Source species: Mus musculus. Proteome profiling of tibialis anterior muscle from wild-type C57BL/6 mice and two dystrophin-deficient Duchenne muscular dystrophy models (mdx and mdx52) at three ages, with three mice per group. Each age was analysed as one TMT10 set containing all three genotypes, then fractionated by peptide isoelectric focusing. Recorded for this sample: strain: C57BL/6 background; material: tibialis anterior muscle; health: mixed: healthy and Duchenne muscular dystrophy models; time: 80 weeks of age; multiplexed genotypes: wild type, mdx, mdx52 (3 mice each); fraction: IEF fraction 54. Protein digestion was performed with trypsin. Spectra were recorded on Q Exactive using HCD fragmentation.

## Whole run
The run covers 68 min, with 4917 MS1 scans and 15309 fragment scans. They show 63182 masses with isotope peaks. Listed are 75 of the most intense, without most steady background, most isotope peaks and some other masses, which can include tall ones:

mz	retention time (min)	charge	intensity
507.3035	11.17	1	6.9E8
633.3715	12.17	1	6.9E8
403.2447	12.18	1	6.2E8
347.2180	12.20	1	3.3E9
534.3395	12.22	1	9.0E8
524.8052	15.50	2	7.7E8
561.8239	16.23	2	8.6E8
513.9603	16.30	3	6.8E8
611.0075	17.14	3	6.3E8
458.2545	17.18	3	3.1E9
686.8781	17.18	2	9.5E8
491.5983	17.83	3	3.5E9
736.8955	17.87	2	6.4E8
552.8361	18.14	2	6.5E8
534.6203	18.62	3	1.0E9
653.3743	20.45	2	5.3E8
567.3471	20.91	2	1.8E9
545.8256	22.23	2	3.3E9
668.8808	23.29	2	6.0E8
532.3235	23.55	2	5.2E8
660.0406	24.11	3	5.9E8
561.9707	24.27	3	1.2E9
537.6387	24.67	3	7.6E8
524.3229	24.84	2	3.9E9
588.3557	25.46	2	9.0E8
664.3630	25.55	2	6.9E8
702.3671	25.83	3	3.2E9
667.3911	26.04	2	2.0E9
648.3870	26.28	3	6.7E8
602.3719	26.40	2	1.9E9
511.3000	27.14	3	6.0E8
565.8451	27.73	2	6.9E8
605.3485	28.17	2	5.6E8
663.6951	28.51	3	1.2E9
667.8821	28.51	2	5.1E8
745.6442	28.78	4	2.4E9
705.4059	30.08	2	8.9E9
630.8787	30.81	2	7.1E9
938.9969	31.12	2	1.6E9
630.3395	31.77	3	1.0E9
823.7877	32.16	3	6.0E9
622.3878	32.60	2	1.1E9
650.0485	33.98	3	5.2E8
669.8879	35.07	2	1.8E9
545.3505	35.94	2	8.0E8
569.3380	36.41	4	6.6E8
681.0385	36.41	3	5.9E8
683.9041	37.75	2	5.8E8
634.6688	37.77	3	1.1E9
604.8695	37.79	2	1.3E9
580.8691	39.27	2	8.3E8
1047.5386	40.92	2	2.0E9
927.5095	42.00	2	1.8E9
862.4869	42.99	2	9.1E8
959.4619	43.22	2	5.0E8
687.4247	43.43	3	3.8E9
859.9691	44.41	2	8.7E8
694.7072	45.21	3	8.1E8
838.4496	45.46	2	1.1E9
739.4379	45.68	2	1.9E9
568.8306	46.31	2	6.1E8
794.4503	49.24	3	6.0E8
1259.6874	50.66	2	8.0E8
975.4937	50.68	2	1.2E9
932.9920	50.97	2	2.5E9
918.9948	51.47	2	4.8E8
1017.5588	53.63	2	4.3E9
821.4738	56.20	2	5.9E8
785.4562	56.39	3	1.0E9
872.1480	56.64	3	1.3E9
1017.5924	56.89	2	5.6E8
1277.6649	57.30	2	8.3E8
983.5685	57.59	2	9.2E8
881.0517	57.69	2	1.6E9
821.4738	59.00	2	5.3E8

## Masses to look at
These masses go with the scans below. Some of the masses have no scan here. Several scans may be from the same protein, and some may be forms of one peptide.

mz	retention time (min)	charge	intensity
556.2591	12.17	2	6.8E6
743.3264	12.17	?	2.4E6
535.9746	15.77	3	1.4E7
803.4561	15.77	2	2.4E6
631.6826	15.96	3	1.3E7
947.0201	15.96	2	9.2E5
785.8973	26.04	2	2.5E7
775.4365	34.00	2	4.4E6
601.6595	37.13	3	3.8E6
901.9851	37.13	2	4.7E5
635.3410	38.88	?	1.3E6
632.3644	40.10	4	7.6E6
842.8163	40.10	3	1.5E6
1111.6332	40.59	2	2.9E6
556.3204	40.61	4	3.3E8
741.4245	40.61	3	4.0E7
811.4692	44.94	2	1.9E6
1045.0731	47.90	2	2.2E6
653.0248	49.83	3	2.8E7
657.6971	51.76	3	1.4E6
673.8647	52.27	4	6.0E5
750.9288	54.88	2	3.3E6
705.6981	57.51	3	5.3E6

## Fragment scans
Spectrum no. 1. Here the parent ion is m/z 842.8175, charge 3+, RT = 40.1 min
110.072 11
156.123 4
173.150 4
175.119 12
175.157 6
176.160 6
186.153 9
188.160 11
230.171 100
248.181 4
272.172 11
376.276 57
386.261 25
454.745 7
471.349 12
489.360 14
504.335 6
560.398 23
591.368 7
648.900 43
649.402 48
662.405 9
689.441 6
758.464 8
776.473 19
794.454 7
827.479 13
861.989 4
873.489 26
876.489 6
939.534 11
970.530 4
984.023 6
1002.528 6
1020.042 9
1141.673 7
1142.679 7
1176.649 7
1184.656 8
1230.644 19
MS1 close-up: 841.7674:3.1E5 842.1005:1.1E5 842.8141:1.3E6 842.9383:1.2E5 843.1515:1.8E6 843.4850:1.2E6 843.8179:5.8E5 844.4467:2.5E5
First choice: LK[TMT6plex]GTEDELDK[TMT6plex]YSEALK[TMT6plex]
Probability: 99%
Source protein: Tropomyosin alpha-1 chain (Tpm1, P58771) (or a close relative)
Fragment matches:
cleaved tag: 230.171
y1: 376.276
b2: 471.349
y2: 489.360
y3: 560.398
y7^2: 648.900
y7^2 M+1: 649.402
y4: 689.441
b5: 758.464
y5: 776.473
b10^2: 794.454
y10^2: 827.479
b6: 873.489
y6: 939.534
b13^2: 984.023
b7: 1002.528
y14-NH3^2: 1020.042
b9: 1230.644

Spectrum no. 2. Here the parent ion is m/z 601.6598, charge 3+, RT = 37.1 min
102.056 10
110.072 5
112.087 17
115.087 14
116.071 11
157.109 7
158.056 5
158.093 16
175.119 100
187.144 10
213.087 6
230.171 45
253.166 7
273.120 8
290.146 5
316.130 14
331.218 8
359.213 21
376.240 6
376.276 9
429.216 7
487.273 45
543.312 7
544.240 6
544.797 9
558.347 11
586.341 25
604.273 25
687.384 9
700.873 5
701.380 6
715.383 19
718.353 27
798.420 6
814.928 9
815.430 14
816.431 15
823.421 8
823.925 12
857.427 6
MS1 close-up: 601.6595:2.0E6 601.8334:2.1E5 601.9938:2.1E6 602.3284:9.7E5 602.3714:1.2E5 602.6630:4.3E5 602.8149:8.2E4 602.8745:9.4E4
First choice: [TMT6plex]-EQVETLRPW[Dioxidation]IDR
Probability: 90%
Source protein: Dystonin (Dst, Q91ZU6)
Fragment matches:
immonium E: 102.056
immonium R-NH3: 112.087
y1-H2O: 157.109
y1-NH3: 158.093
y1: 175.119
cleaved tag: 230.171
y2-NH3: 273.120
y2: 290.146
internal PW[Dioxidation]: 316.130
a1: 331.218
b1: 359.213
y6-NH3^2: 429.216
b2: 487.273
b7^2: 543.312
internal PW[Dioxidation]ID: 544.240
y8^2: 544.797
a3: 558.347
b3: 586.341
y4-NH3: 604.273
a4: 687.384
b9^2: 700.873
b9^2 M+1: 701.380
b4: 715.383
y5: 718.353
b5-H2O: 798.420
b11^2: 814.928
b11^2 M+1: 815.430
b5: 816.431
y6-NH3: 857.427

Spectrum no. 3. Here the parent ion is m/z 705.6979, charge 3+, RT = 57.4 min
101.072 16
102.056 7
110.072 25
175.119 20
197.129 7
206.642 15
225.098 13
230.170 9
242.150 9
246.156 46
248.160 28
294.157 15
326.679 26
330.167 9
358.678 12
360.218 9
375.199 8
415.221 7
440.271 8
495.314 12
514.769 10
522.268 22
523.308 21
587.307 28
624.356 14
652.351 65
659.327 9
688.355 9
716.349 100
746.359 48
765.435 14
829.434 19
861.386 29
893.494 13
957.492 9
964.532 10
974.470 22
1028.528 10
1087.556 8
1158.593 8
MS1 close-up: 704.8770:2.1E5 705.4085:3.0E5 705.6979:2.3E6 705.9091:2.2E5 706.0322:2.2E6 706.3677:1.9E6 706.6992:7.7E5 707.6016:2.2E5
First choice: [TMT6plex]-D[Dehydrated]LM[Oxidation]ELQALIDSHFEAR
Probability: 90%
Source protein: Troponin T, fast skeletal muscle (Tnnt3, Q9QZ47)
Fragment matches:
immonium Q: 101.072
immonium E: 102.056
immonium H: 110.072
y1: 175.119
internal SH: 225.098
cleaved tag: 230.170
internal LQ: 242.150
y2: 246.156
y5^2: 330.167
y3: 375.199
b2: 440.271
y4: 522.268
b3-CH4SO: 523.308
b3: 587.307
b4-CH4SO: 652.351
y5: 659.327
a4: 688.355
b4: 716.349
y6: 746.359
b5-CH4SO: 765.435
b5: 829.434
y7: 861.386
b6-CH4SO: 893.494
b6: 957.492
b7-CH4SO: 964.532
y8: 974.470
b7: 1028.528
y9: 1087.556
y10: 1158.593

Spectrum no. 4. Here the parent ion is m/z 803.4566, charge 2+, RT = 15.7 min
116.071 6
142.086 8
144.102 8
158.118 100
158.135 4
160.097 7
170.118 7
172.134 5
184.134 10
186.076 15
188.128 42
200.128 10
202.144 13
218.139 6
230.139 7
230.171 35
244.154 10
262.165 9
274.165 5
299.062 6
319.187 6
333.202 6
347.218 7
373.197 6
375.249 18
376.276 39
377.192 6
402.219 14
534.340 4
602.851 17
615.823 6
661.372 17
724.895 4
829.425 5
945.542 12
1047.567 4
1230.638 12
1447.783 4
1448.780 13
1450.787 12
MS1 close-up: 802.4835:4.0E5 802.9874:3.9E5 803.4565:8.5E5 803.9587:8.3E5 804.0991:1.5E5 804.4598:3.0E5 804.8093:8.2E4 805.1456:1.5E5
First choice: [TMT6plex]-GDK[TMT6plex]GEP[Oxidation]GDK[TMT6plex]
Probability: 30%
Source protein: Collagen alpha-2(I) chain (Col1a2, Q01149), if the peptide is right
Fragment matches:
cleaved tag: 230.171
y1: 376.276
b2: 402.219
y7^2: 602.851
b8^2: 615.823
y4: 661.372
y6-H2O: 829.425
b5: 945.542
b8: 1230.638

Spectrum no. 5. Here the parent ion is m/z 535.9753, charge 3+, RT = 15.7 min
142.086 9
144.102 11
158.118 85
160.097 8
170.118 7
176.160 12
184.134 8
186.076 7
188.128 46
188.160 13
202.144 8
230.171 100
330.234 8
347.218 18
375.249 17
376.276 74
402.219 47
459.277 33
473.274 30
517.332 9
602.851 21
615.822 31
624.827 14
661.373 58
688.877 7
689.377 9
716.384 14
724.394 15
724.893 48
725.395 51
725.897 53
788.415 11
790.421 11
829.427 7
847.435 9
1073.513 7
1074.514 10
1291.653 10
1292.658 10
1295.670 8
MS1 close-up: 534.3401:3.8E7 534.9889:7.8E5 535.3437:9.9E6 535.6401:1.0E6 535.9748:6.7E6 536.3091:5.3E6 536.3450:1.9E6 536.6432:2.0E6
First choice: [TMT6plex]-GDK[TMT6plex]GEP[Oxidation]GDK[TMT6plex]
Probability: 70%
Source protein: Collagen alpha-2(I) chain (Col1a2, Q01149), if the peptide is right
Fragment matches:
cleaved tag: 230.171
y1: 376.276
b2: 402.219
b5^2: 473.274
y7^2: 602.851
b8^2: 615.822
y4: 661.373
y5: 790.421
y6-H2O: 829.427
y6: 847.435

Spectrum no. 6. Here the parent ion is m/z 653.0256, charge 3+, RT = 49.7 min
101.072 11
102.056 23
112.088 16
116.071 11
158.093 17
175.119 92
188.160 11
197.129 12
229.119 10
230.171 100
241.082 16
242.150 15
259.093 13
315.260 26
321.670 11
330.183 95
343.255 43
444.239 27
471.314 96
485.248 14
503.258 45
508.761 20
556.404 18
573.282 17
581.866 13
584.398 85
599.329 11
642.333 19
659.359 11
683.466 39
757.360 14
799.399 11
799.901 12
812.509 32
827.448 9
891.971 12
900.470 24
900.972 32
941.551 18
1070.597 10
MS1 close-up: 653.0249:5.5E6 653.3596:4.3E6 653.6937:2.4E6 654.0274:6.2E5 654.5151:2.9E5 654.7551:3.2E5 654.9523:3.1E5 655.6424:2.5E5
First choice: [TMT6plex]-IQLVEEELDRAQER
Probability: 99%
Source protein: Tropomyosin alpha-1 chain (Tpm1, P58771) (or a close relative)
Fragment matches:
immonium Q: 101.072
immonium E: 102.056
immonium R-NH3: 112.088
y1-NH3: 158.093
y1: 175.119
internal VE: 229.119
cleaved tag: 230.171
internal EE-H2O: 241.082
internal QL: 242.150
internal EE: 259.093
a1: 315.260
y5-NH3^2: 321.670
y5^2: 330.183
b1: 343.255
y7^2: 444.239
b2: 471.314
y4-H2O: 485.248
y4: 503.258
y8^2: 508.761
a3: 556.404
y9^2: 573.282
b3: 584.398
y5-NH3: 642.333
y5: 659.359
b4: 683.466
y6-NH3: 757.360
y13-NH3^2: 799.399
y13-NH3^2 M+1: 799.901
b5: 812.509
b12^2: 827.448
b13^2: 891.971
b6: 941.551
b7: 1070.597

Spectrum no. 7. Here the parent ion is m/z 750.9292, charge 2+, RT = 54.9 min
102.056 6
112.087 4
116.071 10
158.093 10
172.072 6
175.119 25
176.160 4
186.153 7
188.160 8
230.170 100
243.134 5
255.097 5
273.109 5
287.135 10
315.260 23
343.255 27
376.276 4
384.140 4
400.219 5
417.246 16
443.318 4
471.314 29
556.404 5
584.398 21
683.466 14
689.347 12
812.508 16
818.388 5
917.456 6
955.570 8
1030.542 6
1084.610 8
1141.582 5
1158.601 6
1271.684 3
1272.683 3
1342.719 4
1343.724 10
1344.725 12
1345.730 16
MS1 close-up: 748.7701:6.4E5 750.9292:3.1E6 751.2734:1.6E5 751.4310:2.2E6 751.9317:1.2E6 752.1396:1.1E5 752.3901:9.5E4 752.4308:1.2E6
First choice: unassigned

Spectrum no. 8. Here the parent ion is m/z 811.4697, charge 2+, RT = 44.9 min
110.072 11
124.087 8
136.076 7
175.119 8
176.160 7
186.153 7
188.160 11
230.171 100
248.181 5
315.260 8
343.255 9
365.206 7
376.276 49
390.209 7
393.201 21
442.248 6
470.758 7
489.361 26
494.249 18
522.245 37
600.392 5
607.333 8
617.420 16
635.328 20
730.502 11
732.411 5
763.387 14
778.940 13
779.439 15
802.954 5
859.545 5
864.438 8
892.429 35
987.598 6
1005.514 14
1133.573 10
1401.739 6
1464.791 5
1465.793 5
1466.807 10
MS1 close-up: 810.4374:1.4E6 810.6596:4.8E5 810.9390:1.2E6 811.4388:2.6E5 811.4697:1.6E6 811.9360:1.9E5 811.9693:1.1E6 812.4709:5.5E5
First choice: [TMT6plex]-M[Dioxidation]ELQEIQLK[TMT6plex]
Probability: 45%
Other candidates: [TMT6plex]-M[Dioxidation]EIQEIQLK[TMT6plex] (prob. 45%)
Source protein: Tropomyosin alpha-1 chain (Tpm1, P58771) (or a close relative)
Fragment matches for the leading candidate:
cleaved tag: 230.171
a1: 365.206
y1: 376.276
b1: 393.201
y2: 489.361
a2: 494.249
b2: 522.245
y3-NH3: 600.392
a3: 607.333
y3: 617.420
b3: 635.328
y4: 730.502
b4: 763.387
precursor-NH3^2: 802.954
y5: 859.545
a5: 864.438
b5: 892.429
y6: 987.598
b6: 1005.514
b7: 1133.573

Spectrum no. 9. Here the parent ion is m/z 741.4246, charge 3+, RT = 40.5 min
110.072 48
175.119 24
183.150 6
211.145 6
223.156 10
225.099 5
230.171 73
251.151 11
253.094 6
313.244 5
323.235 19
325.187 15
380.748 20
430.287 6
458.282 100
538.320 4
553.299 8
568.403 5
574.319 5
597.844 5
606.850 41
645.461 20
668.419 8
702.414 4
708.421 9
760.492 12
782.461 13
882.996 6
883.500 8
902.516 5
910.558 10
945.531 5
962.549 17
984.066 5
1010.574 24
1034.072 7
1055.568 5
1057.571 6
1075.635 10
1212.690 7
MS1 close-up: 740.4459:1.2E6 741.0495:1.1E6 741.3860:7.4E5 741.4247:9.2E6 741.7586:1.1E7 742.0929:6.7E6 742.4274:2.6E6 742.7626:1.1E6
First choice: [TMT6plex]-K[Succinyl]PLNIDHLSDDK[TMT6plex]LR
Probability: 90%
Source protein: Troponin T, fast skeletal muscle (Tnnt3, Q9QZ47)
Fragment matches:
immonium H: 110.072
y1: 175.119
internal PL-CO: 183.150
internal PL: 211.145
internal HL-CO: 223.156
internal DH-CO: 225.099
cleaved tag: 230.171
internal HL: 251.151
internal DH: 253.094
y3^2: 323.235
internal PLN: 325.187
y4^2: 380.748
a1: 430.287
b1: 458.282
y7^2: 538.320
internal PLNID: 553.299
b7^2: 574.319
y8-H2O^2: 597.844
y8^2: 606.850
y3: 645.461
b3: 668.419
y4: 760.492
b4: 782.461
y13^2: 882.996
y13^2 M+1: 883.500
y6-NH3: 945.531
y6: 962.549
b6: 1010.574
y7: 1075.635
y8: 1212.690

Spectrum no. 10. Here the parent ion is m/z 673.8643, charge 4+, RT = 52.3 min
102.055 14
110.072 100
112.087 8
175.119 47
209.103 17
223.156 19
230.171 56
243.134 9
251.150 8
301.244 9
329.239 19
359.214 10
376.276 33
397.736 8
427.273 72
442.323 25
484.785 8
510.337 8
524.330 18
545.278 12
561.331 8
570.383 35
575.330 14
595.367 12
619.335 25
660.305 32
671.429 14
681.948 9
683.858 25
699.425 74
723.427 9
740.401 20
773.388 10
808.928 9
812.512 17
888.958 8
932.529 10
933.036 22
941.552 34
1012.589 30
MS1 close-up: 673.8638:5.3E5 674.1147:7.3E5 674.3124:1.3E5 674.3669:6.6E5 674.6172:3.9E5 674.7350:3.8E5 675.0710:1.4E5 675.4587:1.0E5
First choice: [TMT6plex]-VLQEIEAHIEGM[Oxidation]EDLQAPLRR
Probability: 99%
Source protein: Rho guanine nucleotide exchange factor 17 (Arhgef17, Q80U35)
Fragment matches:
immonium E: 102.055
immonium H: 110.072
immonium R-NH3: 112.087
y1: 175.119
internal AH: 209.103
internal HI-CO: 223.156
cleaved tag: 230.171
internal EI: 243.134
internal HI: 251.150
a1: 301.244
b1: 329.239
y7^2: 427.273
b2: 442.323
y8^2: 484.785
y4-NH3: 524.330
b3: 570.383
b8^2: 575.330
y5-NH3: 595.367
a4: 671.429
b4: 699.425
y6-NH3: 723.427
b5: 812.512
b6: 941.552
b7: 1012.589

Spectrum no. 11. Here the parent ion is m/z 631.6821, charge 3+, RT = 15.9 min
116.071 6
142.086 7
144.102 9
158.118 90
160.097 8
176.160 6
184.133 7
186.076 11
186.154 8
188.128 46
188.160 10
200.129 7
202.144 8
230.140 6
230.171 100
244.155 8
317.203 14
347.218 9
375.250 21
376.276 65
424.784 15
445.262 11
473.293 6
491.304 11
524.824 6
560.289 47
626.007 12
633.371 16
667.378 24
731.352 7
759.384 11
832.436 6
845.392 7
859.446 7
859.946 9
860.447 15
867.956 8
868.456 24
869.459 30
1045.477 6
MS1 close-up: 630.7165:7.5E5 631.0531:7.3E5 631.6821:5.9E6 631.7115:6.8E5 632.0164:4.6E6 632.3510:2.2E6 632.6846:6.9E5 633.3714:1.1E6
First choice: [TMT6plex]-SQDGNNAEK[TMT6plex]DK[TMT6plex]
Probability: 99%
Source protein: SH3 and cysteine-rich domain-containing protein 3 (Stac3, Q8BZ71)
Fragment matches:
cleaved tag: 230.171
b1: 317.203
y1: 376.276
y3^2: 424.784
b2: 445.262
y2-H2O: 473.293
y2: 491.304
y5^2: 524.824
b3: 560.289
precursor-NH3^3: 626.007
y8^2: 667.378
b5: 731.352
b10^2: 759.384
b6: 845.392
b8: 1045.477

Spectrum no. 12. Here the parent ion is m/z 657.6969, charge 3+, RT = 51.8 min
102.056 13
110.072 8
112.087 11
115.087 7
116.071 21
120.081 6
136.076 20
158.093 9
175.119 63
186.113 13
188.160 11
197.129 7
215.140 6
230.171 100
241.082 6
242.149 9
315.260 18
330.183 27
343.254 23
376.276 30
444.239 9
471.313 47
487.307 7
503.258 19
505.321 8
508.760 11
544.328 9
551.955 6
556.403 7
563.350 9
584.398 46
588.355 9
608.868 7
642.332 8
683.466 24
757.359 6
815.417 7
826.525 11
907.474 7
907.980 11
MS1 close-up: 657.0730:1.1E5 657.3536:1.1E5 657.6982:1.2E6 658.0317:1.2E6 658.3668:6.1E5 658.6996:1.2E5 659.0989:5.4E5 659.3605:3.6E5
Relative to scan 6, the neutral mass is about 14.01 Da heavier. Shared peaks include that scan's b2, b3, b4, y1, y4, y5^2, y7^2 and y8^2. Moved by the same mass: scan 6's b5 to 826.525.
First choice: [TMT6plex]-IQLVE[Methyl]EELDRAQER
Probability: 85%
Source protein: Tropomyosin alpha-1 chain (Tpm1, P58771) (or a close relative)
Fragment matches:
immonium E: 102.056
immonium R-NH3: 112.087
y1-NH3: 158.093
y1: 175.119
cleaved tag: 230.171
internal QL: 242.149
a1: 315.260
y5^2: 330.183
b1: 343.254
y7^2: 444.239
b2: 471.313
y4: 503.258
y8^2: 508.760
a3: 556.403
b3: 584.398
y5-NH3: 642.332
b4: 683.466
y6-NH3: 757.359
b5: 826.525

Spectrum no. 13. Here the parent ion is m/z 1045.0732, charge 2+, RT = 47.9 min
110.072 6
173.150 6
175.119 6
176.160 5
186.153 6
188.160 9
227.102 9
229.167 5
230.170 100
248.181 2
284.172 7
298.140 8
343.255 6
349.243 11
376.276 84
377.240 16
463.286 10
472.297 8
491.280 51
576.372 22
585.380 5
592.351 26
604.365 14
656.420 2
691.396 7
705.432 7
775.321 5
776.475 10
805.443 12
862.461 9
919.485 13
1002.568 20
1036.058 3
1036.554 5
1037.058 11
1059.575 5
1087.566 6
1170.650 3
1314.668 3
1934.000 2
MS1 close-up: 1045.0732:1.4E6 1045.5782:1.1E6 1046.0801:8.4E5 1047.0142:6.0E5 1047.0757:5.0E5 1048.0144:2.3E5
First choice: [TMT6plex]-FNISNGGPAPEAITDK[TMT6plex]
Probability: 99%
Source protein: Phosphoglucomutase-1 (Pgm1, Q9D0F9)
Fragment matches:
internal PE: 227.102
cleaved tag: 230.170
internal APE: 298.140
a1: 349.243
y1: 376.276
b1: 377.240
a2: 463.286
b2: 491.280
a3: 576.372
y3: 592.351
b3: 604.365
b4: 691.396
y4: 705.432
y5: 776.475
b5: 805.443
b6: 862.461
b7: 919.485
y7: 1002.568
precursor-H2O^2: 1036.058
precursor-NH3^2: 1036.554
precursor-NH3^2 M+1: 1037.058
a9: 1059.575
b9: 1087.566
y9: 1170.650

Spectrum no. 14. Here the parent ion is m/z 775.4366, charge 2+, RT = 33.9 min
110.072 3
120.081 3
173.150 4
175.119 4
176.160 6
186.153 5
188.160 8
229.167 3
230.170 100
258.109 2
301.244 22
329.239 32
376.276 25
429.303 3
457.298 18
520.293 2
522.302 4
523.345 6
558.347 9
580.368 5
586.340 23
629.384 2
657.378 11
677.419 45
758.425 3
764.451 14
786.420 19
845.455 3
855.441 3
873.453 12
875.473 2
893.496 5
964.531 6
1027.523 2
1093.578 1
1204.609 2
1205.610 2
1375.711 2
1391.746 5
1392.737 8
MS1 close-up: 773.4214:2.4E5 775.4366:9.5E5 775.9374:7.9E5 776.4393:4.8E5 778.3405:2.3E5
First choice: [TMT6plex]-VQEAESPGFK[TMT6plex]
Probability: 99%
Source protein: Sodium-dependent phosphate transporter 2 (Slc20a2, Q80UP8)
Fragment matches:
immonium F: 120.081
cleaved tag: 230.170
internal QE: 258.109
a1: 301.244
b1: 329.239
y1: 376.276
a2: 429.303
b2: 457.298
y2: 523.345
a3: 558.347
y3: 580.368
b3: 586.340
a4: 629.384
b4: 657.378
y4: 677.419
a5: 758.425
y5: 764.451
b5: 786.420
a6: 845.455
b6-H2O: 855.441
b6: 873.453
y6: 893.496
y7: 964.531
b8: 1027.523
y8: 1093.578
y9-NH3: 1204.609
y9-NH3 M+1: 1205.610

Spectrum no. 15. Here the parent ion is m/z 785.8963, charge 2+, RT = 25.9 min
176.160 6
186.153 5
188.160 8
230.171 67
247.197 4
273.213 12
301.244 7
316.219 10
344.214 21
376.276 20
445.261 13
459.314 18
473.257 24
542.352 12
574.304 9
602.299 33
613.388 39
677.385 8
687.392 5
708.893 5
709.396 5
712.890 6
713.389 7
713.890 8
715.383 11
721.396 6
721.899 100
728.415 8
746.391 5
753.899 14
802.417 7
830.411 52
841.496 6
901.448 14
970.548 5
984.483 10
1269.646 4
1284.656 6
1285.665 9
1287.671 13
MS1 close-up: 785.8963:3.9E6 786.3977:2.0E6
First choice: [TMT6plex]-NEELDAM[Oxidation]M[Oxidation]K[TMT6plex]
Probability: 99%
Source protein: Myosin regulatory light chain 11 (Myl11, P97457)
Fragment matches:
cleaved tag: 230.171
a1: 316.219
b1: 344.214
y1: 376.276
a2: 445.261
y2-CH4SO: 459.314
b2: 473.257
a3: 574.304
b3: 602.299
y4-CH4SO: 677.385
a4: 687.392
b4: 715.383
precursor-CH4SO^2: 753.899
a5: 802.417
b5: 830.411
b6: 901.448
b7-CH4SO: 984.483

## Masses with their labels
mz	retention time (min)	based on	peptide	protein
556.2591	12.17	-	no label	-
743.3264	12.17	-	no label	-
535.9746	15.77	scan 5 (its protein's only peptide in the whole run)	[TMT6plex]-GDK[TMT6plex]GEP[Oxidation]GDK[TMT6plex] (uncertain)	Col1a2, if the peptide is right (rests on one peptide)
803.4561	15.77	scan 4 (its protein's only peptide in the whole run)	[TMT6plex]-GDK[TMT6plex]GEP[Oxidation]GDK[TMT6plex] (only a guess)	Col1a2, if the peptide is right (rests on one peptide)
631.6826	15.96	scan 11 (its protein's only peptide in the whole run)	[TMT6plex]-SQDGNNAEK[TMT6plex]DK[TMT6plex]	Stac3 (rests on one peptide)
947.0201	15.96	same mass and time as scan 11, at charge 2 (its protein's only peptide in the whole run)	[TMT6plex]-SQDGNNAEK[TMT6plex]DK[TMT6plex]	Stac3 (rests on one peptide)
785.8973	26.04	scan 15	[TMT6plex]-NEELDAM[Oxidation]M[Oxidation]K[TMT6plex]	Myl11
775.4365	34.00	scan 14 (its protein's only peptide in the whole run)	[TMT6plex]-VQEAESPGFK[TMT6plex]	Slc20a2 (rests on one peptide)
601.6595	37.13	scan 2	[TMT6plex]-EQVETLRPW[Dioxidation]IDR	Dst
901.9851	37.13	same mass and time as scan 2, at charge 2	[TMT6plex]-EQVETLRPW[Dioxidation]IDR	Dst
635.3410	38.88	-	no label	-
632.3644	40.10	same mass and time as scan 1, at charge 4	LK[TMT6plex]GTEDELDK[TMT6plex]YSEALK[TMT6plex]	Tpm1 (or a close relative)
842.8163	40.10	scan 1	LK[TMT6plex]GTEDELDK[TMT6plex]YSEALK[TMT6plex]	Tpm1 (or a close relative)
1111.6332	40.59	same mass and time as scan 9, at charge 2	[TMT6plex]-K[Succinyl]PLNIDHLSDDK[TMT6plex]LR	Tnnt3
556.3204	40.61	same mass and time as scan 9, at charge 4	[TMT6plex]-K[Succinyl]PLNIDHLSDDK[TMT6plex]LR	Tnnt3
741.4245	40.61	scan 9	[TMT6plex]-K[Succinyl]PLNIDHLSDDK[TMT6plex]LR	Tnnt3
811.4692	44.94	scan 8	[TMT6plex]-M[Dioxidation]ELQEIQLK[TMT6plex] (I or L uncertain)	Tpm1 (or a close relative)
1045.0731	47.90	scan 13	[TMT6plex]-FNISNGGPAPEAITDK[TMT6plex]	Pgm1
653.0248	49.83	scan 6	[TMT6plex]-IQLVEEELDRAQER	Tpm1 (or a close relative)
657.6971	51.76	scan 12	[TMT6plex]-IQLVE[Methyl]EELDRAQER	Tpm1 (or a close relative)
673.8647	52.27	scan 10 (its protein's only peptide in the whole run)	[TMT6plex]-VLQEIEAHIEGM[Oxidation]EDLQAPLRR	Arhgef17 (rests on one peptide)
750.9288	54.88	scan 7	no label	-
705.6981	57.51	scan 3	[TMT6plex]-D[Dehydrated]LM[Oxidation]ELQALIDSHFEAR	Tnnt3

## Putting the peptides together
- Scans 1, 6, 8 and 12: 3 peptides of Tropomyosin alpha-1 chain (Tpm1, P58771). These scans cover residues 50-65, 92-105 and 141-149 of its 284 residues. Each could also come from a close relative.
- Scans 3 and 9: 2 peptides of Troponin T, fast skeletal muscle (Tnnt3, Q9QZ47). These scans cover residues 81-96 and 198-211 of its 272 residues.